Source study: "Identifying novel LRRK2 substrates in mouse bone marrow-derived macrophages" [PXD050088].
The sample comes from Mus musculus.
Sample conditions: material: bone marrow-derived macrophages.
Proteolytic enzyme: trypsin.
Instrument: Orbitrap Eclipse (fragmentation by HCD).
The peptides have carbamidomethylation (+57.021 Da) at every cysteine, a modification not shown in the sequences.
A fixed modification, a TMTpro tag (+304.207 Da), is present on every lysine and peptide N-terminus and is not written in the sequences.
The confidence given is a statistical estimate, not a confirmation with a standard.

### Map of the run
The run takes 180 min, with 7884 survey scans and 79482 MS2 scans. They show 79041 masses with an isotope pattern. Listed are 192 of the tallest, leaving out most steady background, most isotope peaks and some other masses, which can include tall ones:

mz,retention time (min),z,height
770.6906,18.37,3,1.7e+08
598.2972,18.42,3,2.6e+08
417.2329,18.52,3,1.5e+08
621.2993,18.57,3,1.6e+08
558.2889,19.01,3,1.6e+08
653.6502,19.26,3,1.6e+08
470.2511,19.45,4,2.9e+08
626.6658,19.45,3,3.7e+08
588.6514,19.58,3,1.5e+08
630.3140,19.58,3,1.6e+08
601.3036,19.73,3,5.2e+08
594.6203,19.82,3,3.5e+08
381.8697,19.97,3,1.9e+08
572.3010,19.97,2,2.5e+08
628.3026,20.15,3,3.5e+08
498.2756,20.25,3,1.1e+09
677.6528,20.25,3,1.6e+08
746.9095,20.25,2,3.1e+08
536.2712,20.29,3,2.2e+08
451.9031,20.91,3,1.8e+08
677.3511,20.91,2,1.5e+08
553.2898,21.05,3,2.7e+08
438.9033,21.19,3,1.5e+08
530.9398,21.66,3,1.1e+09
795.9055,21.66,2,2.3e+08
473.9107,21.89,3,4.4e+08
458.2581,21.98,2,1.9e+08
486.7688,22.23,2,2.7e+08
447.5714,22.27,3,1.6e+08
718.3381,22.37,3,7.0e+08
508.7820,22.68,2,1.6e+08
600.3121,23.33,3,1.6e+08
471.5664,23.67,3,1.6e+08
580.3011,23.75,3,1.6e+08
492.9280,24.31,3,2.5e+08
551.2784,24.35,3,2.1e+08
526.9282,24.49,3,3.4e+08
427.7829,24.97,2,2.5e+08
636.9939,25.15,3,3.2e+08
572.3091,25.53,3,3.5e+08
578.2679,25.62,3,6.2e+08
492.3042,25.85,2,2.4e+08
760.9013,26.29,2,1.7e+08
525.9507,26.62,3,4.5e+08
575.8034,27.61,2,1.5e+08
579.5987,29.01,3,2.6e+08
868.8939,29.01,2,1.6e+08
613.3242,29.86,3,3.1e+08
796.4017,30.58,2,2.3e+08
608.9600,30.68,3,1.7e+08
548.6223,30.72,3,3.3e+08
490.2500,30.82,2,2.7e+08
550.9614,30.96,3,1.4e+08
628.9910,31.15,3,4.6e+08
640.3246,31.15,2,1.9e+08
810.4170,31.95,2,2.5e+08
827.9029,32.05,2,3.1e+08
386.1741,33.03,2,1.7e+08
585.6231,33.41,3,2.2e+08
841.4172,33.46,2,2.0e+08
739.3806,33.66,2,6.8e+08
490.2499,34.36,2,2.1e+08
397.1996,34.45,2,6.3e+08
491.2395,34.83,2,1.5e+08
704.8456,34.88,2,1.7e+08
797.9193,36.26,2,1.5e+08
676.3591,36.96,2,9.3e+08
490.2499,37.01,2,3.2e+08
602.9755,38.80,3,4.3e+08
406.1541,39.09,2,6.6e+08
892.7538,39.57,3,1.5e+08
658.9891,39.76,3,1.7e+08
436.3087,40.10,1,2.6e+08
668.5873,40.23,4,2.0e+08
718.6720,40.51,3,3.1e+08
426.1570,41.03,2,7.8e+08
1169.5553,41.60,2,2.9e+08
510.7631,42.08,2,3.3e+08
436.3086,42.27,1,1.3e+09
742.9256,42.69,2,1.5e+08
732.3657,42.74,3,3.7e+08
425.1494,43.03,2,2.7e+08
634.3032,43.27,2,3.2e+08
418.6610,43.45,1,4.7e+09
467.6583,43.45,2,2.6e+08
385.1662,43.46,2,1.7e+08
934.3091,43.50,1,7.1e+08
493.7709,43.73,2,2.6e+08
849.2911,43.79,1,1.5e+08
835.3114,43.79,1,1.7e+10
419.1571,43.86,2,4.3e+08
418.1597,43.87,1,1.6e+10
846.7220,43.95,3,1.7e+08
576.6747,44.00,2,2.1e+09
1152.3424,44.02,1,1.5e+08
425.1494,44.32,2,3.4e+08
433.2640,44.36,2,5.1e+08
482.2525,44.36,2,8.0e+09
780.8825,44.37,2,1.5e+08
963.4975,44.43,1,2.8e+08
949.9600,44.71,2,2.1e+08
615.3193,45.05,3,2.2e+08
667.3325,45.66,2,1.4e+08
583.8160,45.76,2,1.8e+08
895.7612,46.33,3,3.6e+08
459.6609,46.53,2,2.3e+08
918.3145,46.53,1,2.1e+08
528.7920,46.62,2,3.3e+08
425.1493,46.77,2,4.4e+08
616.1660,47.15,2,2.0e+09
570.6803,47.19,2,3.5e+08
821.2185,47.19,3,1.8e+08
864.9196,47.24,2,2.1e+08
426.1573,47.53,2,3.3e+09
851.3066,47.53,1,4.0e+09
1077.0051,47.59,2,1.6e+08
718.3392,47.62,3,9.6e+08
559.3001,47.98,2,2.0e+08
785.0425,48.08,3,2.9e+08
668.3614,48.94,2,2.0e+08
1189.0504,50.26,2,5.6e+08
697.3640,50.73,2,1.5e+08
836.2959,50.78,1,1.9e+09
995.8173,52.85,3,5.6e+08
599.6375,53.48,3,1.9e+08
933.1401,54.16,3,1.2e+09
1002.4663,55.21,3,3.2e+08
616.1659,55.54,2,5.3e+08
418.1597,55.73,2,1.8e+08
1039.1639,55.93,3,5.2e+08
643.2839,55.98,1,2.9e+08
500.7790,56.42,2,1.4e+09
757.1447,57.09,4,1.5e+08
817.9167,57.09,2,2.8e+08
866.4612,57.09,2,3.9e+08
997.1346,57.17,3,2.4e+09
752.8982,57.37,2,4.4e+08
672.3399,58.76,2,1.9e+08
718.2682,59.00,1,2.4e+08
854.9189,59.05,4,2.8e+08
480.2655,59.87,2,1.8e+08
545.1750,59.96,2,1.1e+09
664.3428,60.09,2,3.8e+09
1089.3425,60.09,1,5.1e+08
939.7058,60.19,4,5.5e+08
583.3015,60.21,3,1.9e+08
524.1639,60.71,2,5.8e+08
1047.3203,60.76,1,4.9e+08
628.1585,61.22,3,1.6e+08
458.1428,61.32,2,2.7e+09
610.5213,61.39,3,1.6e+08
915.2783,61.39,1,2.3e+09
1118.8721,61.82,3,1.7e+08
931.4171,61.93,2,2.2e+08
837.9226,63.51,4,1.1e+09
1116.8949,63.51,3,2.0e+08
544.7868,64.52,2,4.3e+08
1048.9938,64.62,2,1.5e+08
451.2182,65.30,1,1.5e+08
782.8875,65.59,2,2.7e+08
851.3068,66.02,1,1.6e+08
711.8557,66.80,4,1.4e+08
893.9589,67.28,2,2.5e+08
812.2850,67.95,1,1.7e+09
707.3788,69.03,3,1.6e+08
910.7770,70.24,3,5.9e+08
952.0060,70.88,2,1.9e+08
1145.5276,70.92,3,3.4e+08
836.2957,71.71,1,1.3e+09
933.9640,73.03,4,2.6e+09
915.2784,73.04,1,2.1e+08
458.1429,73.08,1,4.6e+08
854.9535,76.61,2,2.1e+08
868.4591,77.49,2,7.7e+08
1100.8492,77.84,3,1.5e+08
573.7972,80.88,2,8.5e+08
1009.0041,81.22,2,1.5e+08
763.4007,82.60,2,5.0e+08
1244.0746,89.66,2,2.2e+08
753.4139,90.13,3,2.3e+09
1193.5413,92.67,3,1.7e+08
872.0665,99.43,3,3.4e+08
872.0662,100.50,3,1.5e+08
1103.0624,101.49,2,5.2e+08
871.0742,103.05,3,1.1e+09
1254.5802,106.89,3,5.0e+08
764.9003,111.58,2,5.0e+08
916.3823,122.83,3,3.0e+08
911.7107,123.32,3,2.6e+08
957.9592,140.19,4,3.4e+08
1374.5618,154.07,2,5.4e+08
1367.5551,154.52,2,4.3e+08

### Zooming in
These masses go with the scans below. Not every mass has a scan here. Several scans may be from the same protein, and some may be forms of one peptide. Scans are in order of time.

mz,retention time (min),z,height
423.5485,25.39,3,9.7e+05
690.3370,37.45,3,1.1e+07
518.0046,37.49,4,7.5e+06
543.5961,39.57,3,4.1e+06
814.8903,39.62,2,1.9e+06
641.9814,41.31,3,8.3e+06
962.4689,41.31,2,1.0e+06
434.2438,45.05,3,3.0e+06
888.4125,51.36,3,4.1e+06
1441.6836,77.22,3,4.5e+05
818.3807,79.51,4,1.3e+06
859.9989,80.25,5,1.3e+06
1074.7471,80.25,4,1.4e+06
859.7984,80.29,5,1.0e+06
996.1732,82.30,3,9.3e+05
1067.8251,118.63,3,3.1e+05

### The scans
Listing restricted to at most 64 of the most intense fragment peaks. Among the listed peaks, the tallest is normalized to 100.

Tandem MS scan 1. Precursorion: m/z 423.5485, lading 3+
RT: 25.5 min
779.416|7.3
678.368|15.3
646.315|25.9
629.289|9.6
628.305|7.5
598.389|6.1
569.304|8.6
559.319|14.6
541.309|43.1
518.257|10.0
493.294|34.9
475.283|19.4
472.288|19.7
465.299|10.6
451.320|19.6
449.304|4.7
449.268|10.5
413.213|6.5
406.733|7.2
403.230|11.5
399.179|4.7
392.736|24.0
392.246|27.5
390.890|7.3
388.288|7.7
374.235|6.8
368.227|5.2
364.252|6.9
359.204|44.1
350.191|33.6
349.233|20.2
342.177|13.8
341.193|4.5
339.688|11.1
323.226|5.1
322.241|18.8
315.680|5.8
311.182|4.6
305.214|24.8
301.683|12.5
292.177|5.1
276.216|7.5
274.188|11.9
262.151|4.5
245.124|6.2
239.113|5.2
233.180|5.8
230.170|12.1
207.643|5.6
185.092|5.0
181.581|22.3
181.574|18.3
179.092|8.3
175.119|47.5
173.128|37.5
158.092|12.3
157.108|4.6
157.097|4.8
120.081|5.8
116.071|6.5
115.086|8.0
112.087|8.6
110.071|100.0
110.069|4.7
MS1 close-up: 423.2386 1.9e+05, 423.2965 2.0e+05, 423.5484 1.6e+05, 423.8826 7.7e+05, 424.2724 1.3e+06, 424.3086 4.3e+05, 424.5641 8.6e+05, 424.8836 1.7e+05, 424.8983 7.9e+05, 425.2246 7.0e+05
Putative peptide: STHS[+79.9663]LPSR
Probability correct: 0.99
Close rivals: none in contention
From: Protein transport protein Sec16A (Sec16a, E9QAT4)
Peak assignments:
y1+	175.119
y2+	262.151
y3+	359.204
y4+	472.288
b1+	392.246
b2+	493.294
b3++	315.680
b4++	399.179
y1-H2O+	157.108
y1-NH3+	158.092
y2-NH3+	245.124
y3-H2O+	341.193
y3-NH3+	342.177
y5-H3PO4+	541.309
y6-H3PO4+	678.368
y6-H3PO4++	339.688
y7-H3PO4+	779.416
b2-H2O+	475.283
b4-H3PO4++	350.191
b5-H3PO4++	406.733
a1+	364.252
a2+	465.299
p-H3PO4+++	390.890
int. PS-CO	157.097
int. PS	185.092
int. TH	239.113
Imm-H	110.071
Imm-R-NH3	112.087
cleaved tag	305.214

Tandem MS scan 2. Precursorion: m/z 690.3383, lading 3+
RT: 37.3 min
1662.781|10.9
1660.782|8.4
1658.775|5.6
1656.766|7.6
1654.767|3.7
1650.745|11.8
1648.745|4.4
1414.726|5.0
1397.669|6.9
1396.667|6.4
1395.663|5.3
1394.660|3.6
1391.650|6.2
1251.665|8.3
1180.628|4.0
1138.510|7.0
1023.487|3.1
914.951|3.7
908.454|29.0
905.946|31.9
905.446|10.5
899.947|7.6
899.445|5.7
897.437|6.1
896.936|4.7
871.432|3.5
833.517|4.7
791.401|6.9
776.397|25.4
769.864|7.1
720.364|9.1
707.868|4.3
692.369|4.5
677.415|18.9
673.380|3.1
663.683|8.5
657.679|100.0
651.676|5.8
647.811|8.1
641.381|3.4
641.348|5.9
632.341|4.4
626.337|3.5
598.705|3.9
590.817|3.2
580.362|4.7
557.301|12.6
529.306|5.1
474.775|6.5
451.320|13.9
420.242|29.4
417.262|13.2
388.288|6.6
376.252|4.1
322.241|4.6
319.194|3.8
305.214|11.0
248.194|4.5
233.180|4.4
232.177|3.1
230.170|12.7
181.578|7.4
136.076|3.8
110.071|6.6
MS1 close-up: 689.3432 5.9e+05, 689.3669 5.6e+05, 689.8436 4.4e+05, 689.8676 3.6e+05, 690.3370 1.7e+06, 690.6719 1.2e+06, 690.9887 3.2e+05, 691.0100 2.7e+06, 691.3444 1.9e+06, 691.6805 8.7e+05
Putative peptide: DHYAYS[+79.9663]DRPEK
Probability correct: 0.99
Close rivals: none in contention
From: Protein transport protein Sec16A (Sec16a, E9QAT4)
Peak assignments:
y1+	451.320
y2+	580.362
y3+	677.415
y4+	833.517
y4++	417.262
y5++	474.775
b1+	420.242
b2+	557.301
b3+	720.364
b4+	791.401
y7-H3PO4+	1180.628
y7-H3PO4++	590.817
y8-H3PO4+	1251.665
y8-H3PO4++	626.337
y9-H3PO4+	1414.726
y9-H3PO4++	707.868
y10-H3PO4++	776.397
b6-H3PO4+	1023.487
b7-H3PO4+	1138.510
b8-H3PO4++	647.811
a2+	529.306
a3+	692.369
p-H3PO4+++	657.679
Imm-H	110.071
Imm-Y	136.076
cleaved tag	305.214

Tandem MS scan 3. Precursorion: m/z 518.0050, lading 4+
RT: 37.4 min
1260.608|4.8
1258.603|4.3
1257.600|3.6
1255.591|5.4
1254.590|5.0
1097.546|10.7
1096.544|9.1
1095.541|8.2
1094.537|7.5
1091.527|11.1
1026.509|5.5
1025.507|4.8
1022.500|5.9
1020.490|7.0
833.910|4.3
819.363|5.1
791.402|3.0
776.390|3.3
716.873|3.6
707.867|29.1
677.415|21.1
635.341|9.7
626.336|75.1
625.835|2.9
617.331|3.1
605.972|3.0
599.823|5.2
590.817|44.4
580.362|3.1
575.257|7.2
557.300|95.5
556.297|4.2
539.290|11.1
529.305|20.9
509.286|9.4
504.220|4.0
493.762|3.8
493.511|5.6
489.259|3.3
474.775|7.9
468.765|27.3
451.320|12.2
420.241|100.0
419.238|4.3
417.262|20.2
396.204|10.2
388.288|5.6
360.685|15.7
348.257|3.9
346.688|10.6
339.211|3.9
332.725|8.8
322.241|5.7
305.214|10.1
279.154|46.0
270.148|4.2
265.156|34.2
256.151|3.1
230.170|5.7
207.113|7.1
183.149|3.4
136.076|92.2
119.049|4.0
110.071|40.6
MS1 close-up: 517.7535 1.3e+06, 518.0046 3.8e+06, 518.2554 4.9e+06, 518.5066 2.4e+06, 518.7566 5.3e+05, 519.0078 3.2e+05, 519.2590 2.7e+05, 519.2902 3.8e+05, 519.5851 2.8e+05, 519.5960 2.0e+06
Same neutral mass as scan 2, at another charge and at about the same time. The peaks in common include scan 2's b1+, b2+, b4+, y1+, y2+, y3+, y4++ and y5++.
Putative peptide: DHYAYS[+79.9663]DRPEK
Probability correct: 0.99
Close rivals: none in contention
From: Protein transport protein Sec16A (Sec16a, E9QAT4)
Peak assignments:
y1+	451.320
y2+	580.362
y3+	677.415
y3++	339.211
y4++	417.262
y5++	474.775
b1+	420.241
b2+	557.300
b2++	279.154
b3++	360.685
b4+	791.402
b4++	396.204
y6-H3PO4++	509.286
y7-H3PO4++	590.817
y8-H3PO4++	626.336
y9-H3PO4++	707.867
y10-H3PO4++	776.390
b2-H2O+	539.290
b2-H2O++	270.148
a2+	529.305
p-H3PO4++++	493.511
Imm-H	110.071
Imm-Y	136.076
cleaved tag	305.214
p-H3PO4++++ iso1	493.762

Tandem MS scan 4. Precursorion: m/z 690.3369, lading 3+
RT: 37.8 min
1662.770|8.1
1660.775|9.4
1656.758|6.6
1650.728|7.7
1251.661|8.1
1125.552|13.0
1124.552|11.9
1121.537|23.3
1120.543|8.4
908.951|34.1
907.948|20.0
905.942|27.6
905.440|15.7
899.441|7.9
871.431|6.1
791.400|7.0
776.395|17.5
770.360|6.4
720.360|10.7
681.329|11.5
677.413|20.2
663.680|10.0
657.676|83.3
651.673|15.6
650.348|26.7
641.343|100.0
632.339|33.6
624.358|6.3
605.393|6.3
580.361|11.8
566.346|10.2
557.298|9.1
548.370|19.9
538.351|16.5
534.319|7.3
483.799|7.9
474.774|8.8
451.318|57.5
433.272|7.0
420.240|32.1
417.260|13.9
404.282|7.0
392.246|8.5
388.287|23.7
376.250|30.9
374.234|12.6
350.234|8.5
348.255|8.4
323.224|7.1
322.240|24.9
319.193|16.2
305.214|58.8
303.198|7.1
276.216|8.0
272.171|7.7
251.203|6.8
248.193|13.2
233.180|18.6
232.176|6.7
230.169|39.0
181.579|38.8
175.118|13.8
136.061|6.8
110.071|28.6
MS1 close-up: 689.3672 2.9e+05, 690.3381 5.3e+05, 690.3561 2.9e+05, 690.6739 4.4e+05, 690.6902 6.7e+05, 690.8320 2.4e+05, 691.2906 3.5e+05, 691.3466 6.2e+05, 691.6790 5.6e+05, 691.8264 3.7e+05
The same neutral mass as scan 3, at another charge and at about the same time. Recurring here: that scan's b1+, b2+, b4+, y1+, y2+, y3+, y4++ and y5++.
Putative peptide: DHYAYS[+79.9663]DRPEK
Probability correct: 0.95
Close rivals: none in contention
From: Protein transport protein Sec16A (Sec16a, E9QAT4)
Peak assignments:
y1+	451.318
y2+	580.361
y3+	677.413
y4++	417.260
y5++	474.774
b1+	420.240
b2+	557.298
b3+	720.360
b4+	791.400
y8-H3PO4+	1251.661
y10-H3PO4++	776.395
a1+	392.246
p-H3PO4+++	657.676
Imm-H	110.071
cleaved tag	305.214

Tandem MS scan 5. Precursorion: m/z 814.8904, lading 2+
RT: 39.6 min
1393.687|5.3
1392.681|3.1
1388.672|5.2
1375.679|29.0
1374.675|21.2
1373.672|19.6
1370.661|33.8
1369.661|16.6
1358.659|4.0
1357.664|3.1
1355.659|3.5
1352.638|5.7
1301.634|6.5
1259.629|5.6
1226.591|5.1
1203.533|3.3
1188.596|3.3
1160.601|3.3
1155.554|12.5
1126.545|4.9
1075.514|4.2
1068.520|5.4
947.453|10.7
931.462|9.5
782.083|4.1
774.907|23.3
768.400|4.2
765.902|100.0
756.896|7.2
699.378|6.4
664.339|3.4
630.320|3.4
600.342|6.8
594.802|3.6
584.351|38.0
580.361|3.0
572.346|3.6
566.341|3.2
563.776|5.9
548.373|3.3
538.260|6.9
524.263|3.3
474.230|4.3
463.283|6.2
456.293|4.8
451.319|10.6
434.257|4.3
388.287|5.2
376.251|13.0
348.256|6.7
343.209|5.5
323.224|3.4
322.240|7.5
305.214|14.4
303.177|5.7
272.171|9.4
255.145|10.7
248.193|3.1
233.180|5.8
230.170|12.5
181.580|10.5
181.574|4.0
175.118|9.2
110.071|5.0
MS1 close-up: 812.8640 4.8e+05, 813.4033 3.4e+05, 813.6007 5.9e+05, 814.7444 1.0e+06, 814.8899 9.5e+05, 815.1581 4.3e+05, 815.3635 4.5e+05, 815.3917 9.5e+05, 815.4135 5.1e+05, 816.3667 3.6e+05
Putative peptide: ASHYS[+79.9663]DQLAPR
Probability correct: 0.99
Close rivals: none in contention
From: Protein transport protein Sec16A (Sec16a, E9QAT4)
Peak assignments:
y1+	175.118
y2+	272.171
y3+	343.209
y4+	456.293
y5+	584.351
y6+	699.378
b1+	376.251
b2+	463.283
b3+	600.342
y2-NH3+	255.145
y7-H3PO4+	768.400
y8-H3PO4+	931.462
y9-H3PO4+	1068.520
y10-H3PO4+	1155.554
b6-H3PO4+	947.453
b6-H3PO4++	474.230
b7-H3PO4+	1075.514
b7-H3PO4++	538.260
b8-H3PO4+	1188.596
b8-H3PO4++	594.802
b9-H3PO4+	1259.629
b9-H3PO4++	630.320
a1+	348.256
a3+	572.346
p-H3PO4++	765.902
Imm-H	110.071
cleaved tag	305.214

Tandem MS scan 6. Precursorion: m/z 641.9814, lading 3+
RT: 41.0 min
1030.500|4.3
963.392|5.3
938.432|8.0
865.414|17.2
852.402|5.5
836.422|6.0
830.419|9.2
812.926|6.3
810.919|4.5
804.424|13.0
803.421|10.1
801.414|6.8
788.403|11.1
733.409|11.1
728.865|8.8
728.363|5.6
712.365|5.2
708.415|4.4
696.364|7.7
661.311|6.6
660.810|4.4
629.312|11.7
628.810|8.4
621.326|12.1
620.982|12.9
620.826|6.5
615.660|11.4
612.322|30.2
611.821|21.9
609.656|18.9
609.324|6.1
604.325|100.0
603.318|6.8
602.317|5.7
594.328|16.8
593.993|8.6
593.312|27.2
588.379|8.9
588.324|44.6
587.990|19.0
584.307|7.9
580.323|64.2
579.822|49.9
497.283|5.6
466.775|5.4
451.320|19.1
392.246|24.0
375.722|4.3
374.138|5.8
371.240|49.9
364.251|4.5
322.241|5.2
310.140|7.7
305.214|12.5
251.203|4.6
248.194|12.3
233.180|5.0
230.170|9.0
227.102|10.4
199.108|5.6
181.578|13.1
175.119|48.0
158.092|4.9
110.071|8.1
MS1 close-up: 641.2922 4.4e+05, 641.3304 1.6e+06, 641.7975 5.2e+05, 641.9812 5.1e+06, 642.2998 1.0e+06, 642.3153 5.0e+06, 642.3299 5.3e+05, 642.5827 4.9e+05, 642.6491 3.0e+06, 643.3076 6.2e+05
Putative peptide: SPDPEM[+15.9949]VPRGS[+79.9663]PVR
Probability correct: 0.99
Close rivals: none in contention
From: Protein transport protein Sec16A (Sec16a, E9QAT4)
Peak assignments:
y1+	175.119
y3+	371.240
y11++	660.810
b1+	392.246
b3+	604.325
b5+	830.419
y1-NH3+	158.092
y5-H3PO4+	497.283
y7-H3PO4++	375.722
y11-H3PO4++	611.821
y11-CH4SO++	628.810
b11-H3PO4++	728.363
a1+	364.251
p-H3PO4+++	609.324
int. PDP	310.140
int. PEM[+15.9949]	374.138
cleaved tag	305.214
y11-H3PO4++ iso1	612.322
y11-CH4SO++ iso1	629.312
y11++ iso1	661.311
b11-H3PO4++ iso1	728.865

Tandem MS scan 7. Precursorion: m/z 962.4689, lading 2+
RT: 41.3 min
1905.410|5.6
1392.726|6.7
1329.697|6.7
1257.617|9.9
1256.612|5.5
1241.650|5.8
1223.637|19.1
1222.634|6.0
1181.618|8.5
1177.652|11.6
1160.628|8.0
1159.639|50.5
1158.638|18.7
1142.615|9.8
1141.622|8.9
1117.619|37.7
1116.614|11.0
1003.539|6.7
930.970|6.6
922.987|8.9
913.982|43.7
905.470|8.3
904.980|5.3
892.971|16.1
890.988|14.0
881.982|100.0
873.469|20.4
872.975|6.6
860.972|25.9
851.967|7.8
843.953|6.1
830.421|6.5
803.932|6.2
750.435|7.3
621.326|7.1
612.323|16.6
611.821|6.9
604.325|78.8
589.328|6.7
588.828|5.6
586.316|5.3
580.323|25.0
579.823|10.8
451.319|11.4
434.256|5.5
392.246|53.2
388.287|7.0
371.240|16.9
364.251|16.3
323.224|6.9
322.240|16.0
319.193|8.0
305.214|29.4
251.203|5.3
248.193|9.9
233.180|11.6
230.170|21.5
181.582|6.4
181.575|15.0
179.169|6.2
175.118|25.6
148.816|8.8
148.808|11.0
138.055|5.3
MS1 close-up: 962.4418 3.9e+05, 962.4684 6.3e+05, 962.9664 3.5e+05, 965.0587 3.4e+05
The same neutral mass as scan 6, at another charge and at about the same time. The peaks in common include that scan's b1+, b3+, b5+, y1+ and y3+.
Putative peptide: SPDPEM[+15.9949]VPRGS[+79.9663]PVR
Probability correct: 0.99
Close rivals: none in contention
From: Protein transport protein Sec16A (Sec16a, E9QAT4)
Peak assignments:
y1+	175.118
y3+	371.240
b1+	392.246
b3+	604.325
b5+	830.421
y7-H3PO4+	750.435
y11-H3PO4+	1222.634
y11-CH4SO+	1256.612
y11-H3PO4++	611.821
b3-H2O+	586.316
a1+	364.251
cleaved tag	305.214

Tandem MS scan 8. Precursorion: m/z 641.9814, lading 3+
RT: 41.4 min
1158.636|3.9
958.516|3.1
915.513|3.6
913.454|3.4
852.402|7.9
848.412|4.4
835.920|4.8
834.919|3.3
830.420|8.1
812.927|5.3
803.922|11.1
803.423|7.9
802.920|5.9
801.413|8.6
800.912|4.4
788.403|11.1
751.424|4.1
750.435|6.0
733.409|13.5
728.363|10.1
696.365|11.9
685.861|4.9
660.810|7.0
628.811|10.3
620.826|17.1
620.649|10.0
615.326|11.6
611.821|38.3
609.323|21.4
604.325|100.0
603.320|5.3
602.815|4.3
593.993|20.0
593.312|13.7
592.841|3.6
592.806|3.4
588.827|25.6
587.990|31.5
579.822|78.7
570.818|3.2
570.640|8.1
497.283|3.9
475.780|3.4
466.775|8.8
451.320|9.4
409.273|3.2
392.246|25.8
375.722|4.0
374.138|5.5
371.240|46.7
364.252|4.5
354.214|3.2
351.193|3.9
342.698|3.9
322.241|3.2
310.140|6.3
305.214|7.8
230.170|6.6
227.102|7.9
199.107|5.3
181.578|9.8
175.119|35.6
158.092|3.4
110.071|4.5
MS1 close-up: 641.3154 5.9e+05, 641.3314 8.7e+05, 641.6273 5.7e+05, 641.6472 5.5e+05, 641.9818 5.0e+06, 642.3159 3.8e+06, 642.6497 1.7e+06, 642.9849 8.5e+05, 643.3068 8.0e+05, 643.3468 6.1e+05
The same precursor as scan 6 and at about the same time. Recurring here: scan 6's b1+, b3+, b5+, y1+, y3+ and y11++.
Putative peptide: SPDPEM[+15.9949]VPRGS[+79.9663]PVR
Probability correct: 0.99
Close rivals: none in contention
From: Protein transport protein Sec16A (Sec16a, E9QAT4)
Peak assignments:
y1+	175.119
y3+	371.240
y7+	848.412
y11++	660.810
b1+	392.246
b3+	604.325
b5+	830.420
y1-NH3+	158.092
y3-NH3+	354.214
y5-H3PO4+	497.283
y7-H3PO4+	750.435
y7-H3PO4++	375.722
y11-H3PO4++	611.821
y11-CH4SO++	628.811
b6-CH4SO+	913.454
b11-H3PO4++	728.363
a1+	364.252
p-H3PO4+++	609.323
p-CH4SO+++	620.649
int. PE-CO	199.107
int. PE	227.102
int. PDP	310.140
int. PEM[+15.9949]	374.138
cleaved tag	305.214

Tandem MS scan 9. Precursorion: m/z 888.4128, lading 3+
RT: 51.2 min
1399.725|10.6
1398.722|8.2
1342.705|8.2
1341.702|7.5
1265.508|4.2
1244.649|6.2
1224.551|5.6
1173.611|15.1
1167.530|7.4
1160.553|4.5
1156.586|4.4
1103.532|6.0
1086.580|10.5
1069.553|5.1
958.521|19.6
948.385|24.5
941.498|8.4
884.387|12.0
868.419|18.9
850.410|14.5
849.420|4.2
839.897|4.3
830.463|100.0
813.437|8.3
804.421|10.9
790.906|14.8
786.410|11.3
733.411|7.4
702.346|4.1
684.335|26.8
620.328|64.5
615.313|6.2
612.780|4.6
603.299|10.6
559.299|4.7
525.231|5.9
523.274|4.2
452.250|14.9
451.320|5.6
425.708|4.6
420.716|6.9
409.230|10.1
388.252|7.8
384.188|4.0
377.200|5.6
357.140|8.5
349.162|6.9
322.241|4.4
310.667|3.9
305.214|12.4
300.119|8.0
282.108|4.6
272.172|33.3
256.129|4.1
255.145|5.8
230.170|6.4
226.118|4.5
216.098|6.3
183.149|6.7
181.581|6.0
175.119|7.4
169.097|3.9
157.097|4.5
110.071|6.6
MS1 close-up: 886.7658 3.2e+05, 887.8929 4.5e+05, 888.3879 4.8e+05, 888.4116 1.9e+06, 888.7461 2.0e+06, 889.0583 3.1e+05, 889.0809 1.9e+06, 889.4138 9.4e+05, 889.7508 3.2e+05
Putative peptide: M[+15.9949]YS[+79.9663]PSPSDGPASQQPLPNHPR
Probability correct: 0.50
Close rivals: M[+15.9949]YSPS[+79.9663]PSDGPASQQPLPNHPR 0.50
From: Protein transport protein Sec16A (Sec16a, E9QAT4)
Peak assignments (top candidate):
y1+	175.119
y2+	272.172
y3+	409.230
y4+	523.274
y5+	620.328
y5++	310.667
y6+	733.411
y7+	830.463
y8+	958.521
y9+	1086.580
y10+	1173.611
y11+	1244.649
y12+	1341.702
y13+	1398.722
y16++	849.420
b1+	452.250
b2+	615.313
b8+	1265.508
y2-NH3+	255.145
y5-NH3+	603.299
y7-NH3+	813.437
y8-NH3+	941.498
y9-NH3+	1069.553
y10-NH3+	1156.586
b3-H3PO4+	684.335
b5-H3PO4+	868.419
b5-H2O+	948.385
b8-H3PO4+	1167.530
b9-H3PO4+	1224.551
int. PA	169.097
int. SQ	216.098
int. QP	226.118
int. PAS	256.129
int. PSD-H2O	282.108
int. PSD	300.119
int. PNH	349.162
int. PSDG	357.140
int. PASQ	384.188
int. PSDGPA	525.231
int. PLPNH	559.299
Imm-H	110.071
cleaved tag	305.214
y12+ iso1	1342.705
y13+ iso1	1399.725

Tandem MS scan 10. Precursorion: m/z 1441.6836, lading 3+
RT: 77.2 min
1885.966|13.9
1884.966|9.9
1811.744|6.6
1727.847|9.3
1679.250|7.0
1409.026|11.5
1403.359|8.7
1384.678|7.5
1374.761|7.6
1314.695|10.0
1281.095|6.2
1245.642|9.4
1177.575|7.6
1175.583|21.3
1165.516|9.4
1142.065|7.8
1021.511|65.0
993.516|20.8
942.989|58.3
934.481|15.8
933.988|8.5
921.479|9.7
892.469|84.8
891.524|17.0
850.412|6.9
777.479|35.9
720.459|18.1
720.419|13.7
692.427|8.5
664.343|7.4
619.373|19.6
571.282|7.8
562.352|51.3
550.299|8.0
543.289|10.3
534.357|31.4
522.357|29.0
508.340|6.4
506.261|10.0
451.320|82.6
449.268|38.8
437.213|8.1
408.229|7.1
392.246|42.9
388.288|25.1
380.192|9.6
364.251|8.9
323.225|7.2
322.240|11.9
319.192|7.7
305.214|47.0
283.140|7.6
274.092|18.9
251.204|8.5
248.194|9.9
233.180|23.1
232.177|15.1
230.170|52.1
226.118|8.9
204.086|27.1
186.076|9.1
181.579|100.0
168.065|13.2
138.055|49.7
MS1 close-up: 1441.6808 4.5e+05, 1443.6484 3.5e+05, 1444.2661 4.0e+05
Putative peptide: SGIGTGDEPGPQGLNGEAGPEDPSRETPS[+79.9663]QENGPTAK as its M+1 isotope
Probability correct: 0.55
Close rivals: SGIGTGDEPGPQGLNGEAGPEDPSRET[+79.9663]PSQENGPTAK as its M+1 isotope 0.20; SGIGTGDEPGPQGLNGEAGPEDPS[+79.9663]RETPSQENGPTAK as its M+1 isotope 0.10
From: Protein phosphatase 1G (Ppm1g, Q61074)
Peak assignments (top candidate):
y1+	451.320
y2+	522.357
y4+	720.459
y5+	777.479
y6+	891.524
b1+	392.246
b2+	449.268
b3+	562.352
b4+	619.373
b5+	720.419
b7+	892.469
b8+	1021.511
b10+	1175.583
y10-H3PO4+	1314.695
y15-H3PO4+	1884.966
y15-H3PO4++	942.989
y19-H3PO4++	1142.065
y20-H3PO4++	1177.575
a1+	364.251
a3+	534.357
a5+	692.427
a8+	993.516
int. PQ	226.118
int. GPQ	283.140
int. PGPQ	380.192
int. PGPQG	437.213
int. PGPQGL	550.299
int. PSRET	571.282
cleaved tag	305.214
y15-H3PO4+ iso1	1885.966

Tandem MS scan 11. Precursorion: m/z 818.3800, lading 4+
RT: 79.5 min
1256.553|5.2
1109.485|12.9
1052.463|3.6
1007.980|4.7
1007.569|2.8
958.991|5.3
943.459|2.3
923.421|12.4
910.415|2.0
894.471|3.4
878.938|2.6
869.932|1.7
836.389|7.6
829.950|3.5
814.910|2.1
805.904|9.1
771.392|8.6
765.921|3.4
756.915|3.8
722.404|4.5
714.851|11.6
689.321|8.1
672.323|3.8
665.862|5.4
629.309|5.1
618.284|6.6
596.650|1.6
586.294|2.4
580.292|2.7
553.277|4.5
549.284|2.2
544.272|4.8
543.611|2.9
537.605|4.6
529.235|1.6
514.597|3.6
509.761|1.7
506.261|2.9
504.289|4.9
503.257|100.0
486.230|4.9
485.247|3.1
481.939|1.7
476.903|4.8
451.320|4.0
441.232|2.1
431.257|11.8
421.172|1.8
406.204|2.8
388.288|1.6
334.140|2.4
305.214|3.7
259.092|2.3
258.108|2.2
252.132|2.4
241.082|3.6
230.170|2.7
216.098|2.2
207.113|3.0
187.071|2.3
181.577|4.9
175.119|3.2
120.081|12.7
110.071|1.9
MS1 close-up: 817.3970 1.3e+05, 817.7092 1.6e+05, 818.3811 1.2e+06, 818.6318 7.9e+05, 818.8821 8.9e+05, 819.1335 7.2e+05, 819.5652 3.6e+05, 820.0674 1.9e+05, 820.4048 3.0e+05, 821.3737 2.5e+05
Putative peptide: GS[+79.9663]PVRHSPPELSQEEFGESFADPGSSR
Probability correct: 0.99
Close rivals: none in contention
From: Protein transport protein Sec16A (Sec16a, E9QAT4)
Peak assignments:
y1+	175.119
y4+	406.204
y5+	503.257
y5++	252.132
y6+	618.284
y7+	689.321
y8+	836.389
y9+	923.421
y10+	1052.463
y11+	1109.485
y12+	1256.553
b2+	529.235
b5++	441.232
b6++	509.761
b7++	553.277
b10++	714.851
b10+++	476.903
b11++	771.392
b11+++	514.597
b12++	814.910
b12+++	543.611
b13++	878.938
b13+++	586.294
b14++	943.459
b14+++	629.309
b15++	1007.980
b15+++	672.323
y5-H2O+	485.247
y5-NH3+	486.230
b2-H3PO4+	431.257
b7-H3PO4+	1007.569
b7-H3PO4++	504.289
b7-H2O++	544.272
b10-H3PO4++	665.862
b11-H3PO4++	722.404
b12-H3PO4++	765.921
b12-H2O++	805.904
b13-H3PO4++	829.950
b13-H2O++	869.932
b14-H3PO4++	894.471
b15-H3PO4++	958.991
int. GE	187.071
int. SQ	216.098
int. EE-H2O	241.082
int. QE	258.108
int. EE	259.092
int. EFG	334.140
int. FGES	421.172
Imm-H	110.071
Imm-F	120.081
cleaved tag	305.214

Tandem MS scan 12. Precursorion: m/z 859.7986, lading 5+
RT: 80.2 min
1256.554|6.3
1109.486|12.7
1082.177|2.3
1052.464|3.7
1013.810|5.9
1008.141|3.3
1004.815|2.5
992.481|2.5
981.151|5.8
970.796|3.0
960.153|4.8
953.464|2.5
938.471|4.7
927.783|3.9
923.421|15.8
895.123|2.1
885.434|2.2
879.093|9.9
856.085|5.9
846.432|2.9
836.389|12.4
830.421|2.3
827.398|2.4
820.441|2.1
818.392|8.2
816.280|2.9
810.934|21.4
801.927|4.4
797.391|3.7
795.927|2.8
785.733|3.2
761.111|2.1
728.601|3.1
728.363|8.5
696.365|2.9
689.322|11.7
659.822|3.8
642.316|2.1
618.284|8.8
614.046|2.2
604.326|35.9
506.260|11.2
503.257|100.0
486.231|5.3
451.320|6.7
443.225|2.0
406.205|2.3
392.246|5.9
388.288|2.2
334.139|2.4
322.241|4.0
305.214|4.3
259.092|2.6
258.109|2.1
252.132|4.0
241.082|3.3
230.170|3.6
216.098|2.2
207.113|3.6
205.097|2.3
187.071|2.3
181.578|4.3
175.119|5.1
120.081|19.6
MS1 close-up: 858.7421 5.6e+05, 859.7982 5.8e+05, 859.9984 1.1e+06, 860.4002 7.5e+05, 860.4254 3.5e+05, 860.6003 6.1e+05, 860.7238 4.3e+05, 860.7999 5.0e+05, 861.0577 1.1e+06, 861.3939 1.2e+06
Compared with scan 7, this peptide measures about 2371.03 Da heavier. Recurring here: that scan's b1+, b3+, b5+ and y1+.
Putative peptide: SPDPEM[+15.9949]VPRGS[+79.9663]PVRHSPPELSQEEFGESFADPGSSR
Probability correct: 0.90
Close rivals: SPDPEM[+15.9949]VPRGSPVRHS[+79.9663]PPELSQEEFGESFADPGSSR 0.05
From: Protein transport protein Sec16A (Sec16a, E9QAT4)
Peak assignments (top candidate):
y1+	175.119
y4+	406.205
y5+	503.257
y5++	252.132
y6+	618.284
y7+	689.322
y8+	836.389
y9+	923.421
y10+	1052.464
y11+	1109.486
y12+	1256.554
b1+	392.246
b3+	604.326
b5+	830.421
b14++	953.464
b19+++	818.392
b20+++	856.085
b22+++	927.783
b23+++	970.796
b24+++	1013.810
y5-NH3+	486.231
b11-H3PO4++	728.363
int. GE	187.071
int. FG	205.097
int. SQ	216.098
int. EE-H2O	241.082
int. QE	258.109
int. EE	259.092
int. EFG	334.139
Imm-F	120.081
cleaved tag	305.214

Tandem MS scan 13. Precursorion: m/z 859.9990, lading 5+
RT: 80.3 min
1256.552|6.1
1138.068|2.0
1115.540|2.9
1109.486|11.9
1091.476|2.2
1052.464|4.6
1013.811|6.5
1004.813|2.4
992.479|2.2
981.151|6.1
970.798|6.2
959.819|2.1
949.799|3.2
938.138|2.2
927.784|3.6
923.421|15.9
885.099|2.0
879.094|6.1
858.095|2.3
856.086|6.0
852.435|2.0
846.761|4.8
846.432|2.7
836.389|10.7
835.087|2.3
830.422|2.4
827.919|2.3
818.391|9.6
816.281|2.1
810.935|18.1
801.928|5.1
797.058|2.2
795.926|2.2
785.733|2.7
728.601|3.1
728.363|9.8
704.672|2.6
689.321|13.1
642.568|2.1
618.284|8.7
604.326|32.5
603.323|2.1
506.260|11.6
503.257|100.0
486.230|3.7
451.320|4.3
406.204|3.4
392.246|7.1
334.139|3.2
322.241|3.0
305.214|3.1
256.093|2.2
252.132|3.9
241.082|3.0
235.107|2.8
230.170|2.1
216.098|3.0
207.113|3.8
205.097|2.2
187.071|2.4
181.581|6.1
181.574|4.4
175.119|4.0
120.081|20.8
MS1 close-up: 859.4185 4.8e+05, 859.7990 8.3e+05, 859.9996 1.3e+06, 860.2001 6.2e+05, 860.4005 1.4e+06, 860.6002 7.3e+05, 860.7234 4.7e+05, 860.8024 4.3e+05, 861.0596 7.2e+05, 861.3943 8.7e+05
Putative peptide: SPDPEM[+15.9949]VPRGS[+79.9663]PVRHSPPELSQEEFGESFADPGSSR as its M+1 isotope
Probability correct: 0.80
Close rivals: SPDPEM[+15.9949]VPRGSPVRHS[+79.9663]PPELSQEEFGESFADPGSSR as its M+1 isotope 0.15
From: Protein transport protein Sec16A (Sec16a, E9QAT4)
Peak assignments (top candidate):
y1+	175.119
y4+	406.204
y5+	503.257
y5++	252.132
y6+	618.284
y7+	689.321
y8+	836.389
y9+	923.421
y10+	1052.464
y11+	1109.486
y12+	1256.552
b1+	392.246
b3+	604.326
b5+	830.422
b19+++	818.391
b20+++	856.086
b21+++	885.099
b22+++	927.784
b23+++	970.798
b24+++	1013.811
y5-NH3+	486.230
y11-H2O+	1091.476
b11-H3PO4++	728.363
int. GE	187.071
int. FG	205.097
int. SF-CO	207.113
int. SQ	216.098
int. SF	235.107
int. EFG	334.139
Imm-F	120.081
cleaved tag	305.214

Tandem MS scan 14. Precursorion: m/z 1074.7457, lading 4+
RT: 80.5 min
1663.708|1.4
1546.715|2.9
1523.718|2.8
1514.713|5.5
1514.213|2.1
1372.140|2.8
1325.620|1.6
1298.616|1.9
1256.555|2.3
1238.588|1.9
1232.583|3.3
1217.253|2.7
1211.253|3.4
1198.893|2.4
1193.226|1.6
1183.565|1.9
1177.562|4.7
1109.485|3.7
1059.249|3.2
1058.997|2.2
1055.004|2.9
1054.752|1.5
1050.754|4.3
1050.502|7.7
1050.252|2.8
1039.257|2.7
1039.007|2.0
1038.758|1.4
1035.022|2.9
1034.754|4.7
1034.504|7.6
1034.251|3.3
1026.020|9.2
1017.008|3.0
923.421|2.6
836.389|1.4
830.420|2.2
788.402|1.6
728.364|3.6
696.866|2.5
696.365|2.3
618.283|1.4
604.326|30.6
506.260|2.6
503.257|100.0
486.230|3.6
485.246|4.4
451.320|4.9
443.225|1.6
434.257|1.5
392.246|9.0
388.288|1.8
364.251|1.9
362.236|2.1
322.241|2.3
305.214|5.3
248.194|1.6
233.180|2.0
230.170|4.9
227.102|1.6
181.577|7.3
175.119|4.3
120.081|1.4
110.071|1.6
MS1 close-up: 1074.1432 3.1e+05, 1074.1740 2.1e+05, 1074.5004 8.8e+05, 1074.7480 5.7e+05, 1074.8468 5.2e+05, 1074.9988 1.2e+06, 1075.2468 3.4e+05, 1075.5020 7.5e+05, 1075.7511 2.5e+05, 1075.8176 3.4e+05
Putative peptide: SPDPEM[+15.9949]VPRGS[+79.9663]PVRHSPPELSQEEFGESFADPGSSR as its M+1 isotope
Probability correct: 0.65
Close rivals: SPDPEM[+15.9949]VPRGSPVRHS[+79.9663]PPELSQEEFGESFADPGSSR as its M+1 isotope 0.15
From: Protein transport protein Sec16A (Sec16a, E9QAT4)
Peak assignments (top candidate):
y1+	175.119
y5+	503.257
y6+	618.283
y8+	836.389
y9+	923.421
y11+	1109.485
y12+	1256.555
b1+	392.246
b3+	604.326
b5+	830.420
y5-H2O+	485.246
y5-NH3+	486.230
b11-H3PO4++	728.364
a1+	364.251
int. PE	227.102
Imm-H	110.071
Imm-F	120.081
cleaved tag	305.214

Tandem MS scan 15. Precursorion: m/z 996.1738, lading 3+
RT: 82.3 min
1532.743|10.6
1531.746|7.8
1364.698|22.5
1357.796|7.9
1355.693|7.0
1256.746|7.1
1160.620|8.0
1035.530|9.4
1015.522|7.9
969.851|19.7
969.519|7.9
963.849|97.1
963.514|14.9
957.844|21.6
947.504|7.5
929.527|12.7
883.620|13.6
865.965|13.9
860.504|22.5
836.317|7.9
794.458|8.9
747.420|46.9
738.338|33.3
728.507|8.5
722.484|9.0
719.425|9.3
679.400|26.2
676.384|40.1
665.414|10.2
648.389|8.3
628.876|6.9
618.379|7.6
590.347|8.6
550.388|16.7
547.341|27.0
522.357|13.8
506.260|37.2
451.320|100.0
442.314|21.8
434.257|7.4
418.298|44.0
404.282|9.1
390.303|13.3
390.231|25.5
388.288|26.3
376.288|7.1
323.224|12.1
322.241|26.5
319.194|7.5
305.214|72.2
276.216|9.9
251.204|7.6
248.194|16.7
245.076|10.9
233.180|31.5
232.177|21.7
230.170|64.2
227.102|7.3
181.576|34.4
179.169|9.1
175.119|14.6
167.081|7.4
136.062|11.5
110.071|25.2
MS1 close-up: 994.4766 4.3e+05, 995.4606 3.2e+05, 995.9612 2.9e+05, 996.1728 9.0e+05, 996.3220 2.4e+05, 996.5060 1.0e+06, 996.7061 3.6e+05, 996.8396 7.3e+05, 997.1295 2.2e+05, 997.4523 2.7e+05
Putative peptide: LEEALS[+79.9663]TEGAEDTGNSDKK
Probability correct: 0.85
Close rivals: LEEALST[+79.9663]EGAEDTGNSDKK 0.15
From: Protein phosphatase 1G (Ppm1g, Q61074)
Peak assignments (top candidate):
y1+	451.320
y2+	883.620
y2++	442.314
y6+	1256.746
y6++	628.876
y7+	1357.796
y7++	679.400
b1+	418.298
b2+	547.341
b3+	676.384
b4+	747.420
b5+	860.504
b6-H3PO4+	929.527
b12-H3PO4+	1531.746
a1+	390.303
a3+	648.389
a4+	719.425
p-H3PO4+++	963.514
cleaved tag	305.214
b12-H3PO4+ iso1	1532.743

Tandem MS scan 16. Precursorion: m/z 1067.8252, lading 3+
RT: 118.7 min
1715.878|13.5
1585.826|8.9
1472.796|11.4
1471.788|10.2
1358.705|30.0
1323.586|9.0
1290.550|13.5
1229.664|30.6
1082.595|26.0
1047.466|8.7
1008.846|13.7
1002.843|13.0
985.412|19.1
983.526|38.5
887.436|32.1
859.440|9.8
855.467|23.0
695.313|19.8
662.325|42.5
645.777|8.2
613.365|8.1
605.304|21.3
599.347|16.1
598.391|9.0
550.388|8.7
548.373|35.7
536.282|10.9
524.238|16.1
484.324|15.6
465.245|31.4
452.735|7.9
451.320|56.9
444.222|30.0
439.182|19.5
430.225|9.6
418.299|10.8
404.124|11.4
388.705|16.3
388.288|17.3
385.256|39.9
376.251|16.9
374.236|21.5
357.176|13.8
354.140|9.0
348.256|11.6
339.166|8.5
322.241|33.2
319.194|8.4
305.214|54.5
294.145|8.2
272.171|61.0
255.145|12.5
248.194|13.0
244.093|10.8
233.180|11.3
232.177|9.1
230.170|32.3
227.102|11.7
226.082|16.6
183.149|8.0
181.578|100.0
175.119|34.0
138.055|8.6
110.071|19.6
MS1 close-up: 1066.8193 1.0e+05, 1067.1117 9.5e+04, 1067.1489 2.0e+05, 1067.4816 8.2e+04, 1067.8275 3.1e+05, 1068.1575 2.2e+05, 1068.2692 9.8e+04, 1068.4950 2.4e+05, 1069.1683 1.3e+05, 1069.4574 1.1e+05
Putative peptide: CAS[+79.9663]GPQCENVENLEFVQNQEVLPR
Probability correct: 0.99
Close rivals: none in contention
From: Protein transport protein Sec16A (Sec16a, E9QAT4)
Peak assignments:
y1+	175.119
y2+	272.171
y3+	385.256
y4+	484.324
y5+	613.365
y7+	855.467
y8+	983.526
y9+	1082.595
y10+	1229.664
y11+	1358.705
y12+	1471.788
y13+	1585.826
b1+	465.245
b2+	536.282
b6+	985.412
y2-NH3+	255.145
b3-H3PO4+	605.304
b4-H3PO4+	662.325
b6-H3PO4+	887.436
b7-H3PO4+	1047.466
b9-H3PO4+	1290.550
int. ENL-H2O	339.166
int. ENL	357.176
int. CEN	404.124
cleaved tag	305.214
y12+ iso1	1472.796

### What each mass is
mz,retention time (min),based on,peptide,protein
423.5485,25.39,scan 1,STHS[+79.9663]LPSR,Sec16a
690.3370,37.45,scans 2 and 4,DHYAYS[+79.9663]DRPEK,Sec16a
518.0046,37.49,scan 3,DHYAYS[+79.9663]DRPEK,Sec16a
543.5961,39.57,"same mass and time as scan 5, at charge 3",ASHYS[+79.9663]DQLAPR,Sec16a
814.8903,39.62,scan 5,ASHYS[+79.9663]DQLAPR,Sec16a
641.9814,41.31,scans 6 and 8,SPDPEM[+15.9949]VPRGS[+79.9663]PVR,Sec16a
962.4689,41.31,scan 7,SPDPEM[+15.9949]VPRGS[+79.9663]PVR,Sec16a
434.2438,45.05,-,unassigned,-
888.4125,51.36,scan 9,M[+15.9949]YS[+79.9663]PSPSDGPASQQPLPNHPR (site uncertain),Sec16a
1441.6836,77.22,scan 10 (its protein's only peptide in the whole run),SGIGTGDEPGPQGLNGEAGPEDPSRETPS[+79.9663]QENGPTAK as its M+1 isotope (site uncertain),Ppm1g (rests on one peptide)
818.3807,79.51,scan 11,GS[+79.9663]PVRHSPPELSQEEFGESFADPGSSR,Sec16a
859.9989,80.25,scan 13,SPDPEM[+15.9949]VPRGS[+79.9663]PVRHSPPELSQEEFGESFADPGSSR as its M+1 isotope (site uncertain),Sec16a
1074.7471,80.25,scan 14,SPDPEM[+15.9949]VPRGS[+79.9663]PVRHSPPELSQEEFGESFADPGSSR as its M+1 isotope (site uncertain),Sec16a
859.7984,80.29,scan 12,SPDPEM[+15.9949]VPRGS[+79.9663]PVRHSPPELSQEEFGESFADPGSSR (site uncertain),Sec16a
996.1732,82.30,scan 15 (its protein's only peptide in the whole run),LEEALS[+79.9663]TEGAEDTGNSDKK (site uncertain),Ppm1g (rests on one peptide)
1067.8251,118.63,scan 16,CAS[+79.9663]GPQCENVENLEFVQNQEVLPR,Sec16a

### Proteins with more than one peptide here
- Scans 1, 2, 3, 4, 5, 6, 7, 8, 9, 11, 12, 13, 14 and 16: 8 peptides of Protein transport protein Sec16A (Sec16a, E9QAT4). These scans cover residues 465-488, 1026-1046, 1241-1251, 1318-1328, 1374-1381 and 2043-2078 of its 2357 residues.
- Scans 10 and 15: 2 peptides of Protein phosphatase 1G (Ppm1g, Q61074). These scans cover residues 173-209 and 519-537 of its 542 residues.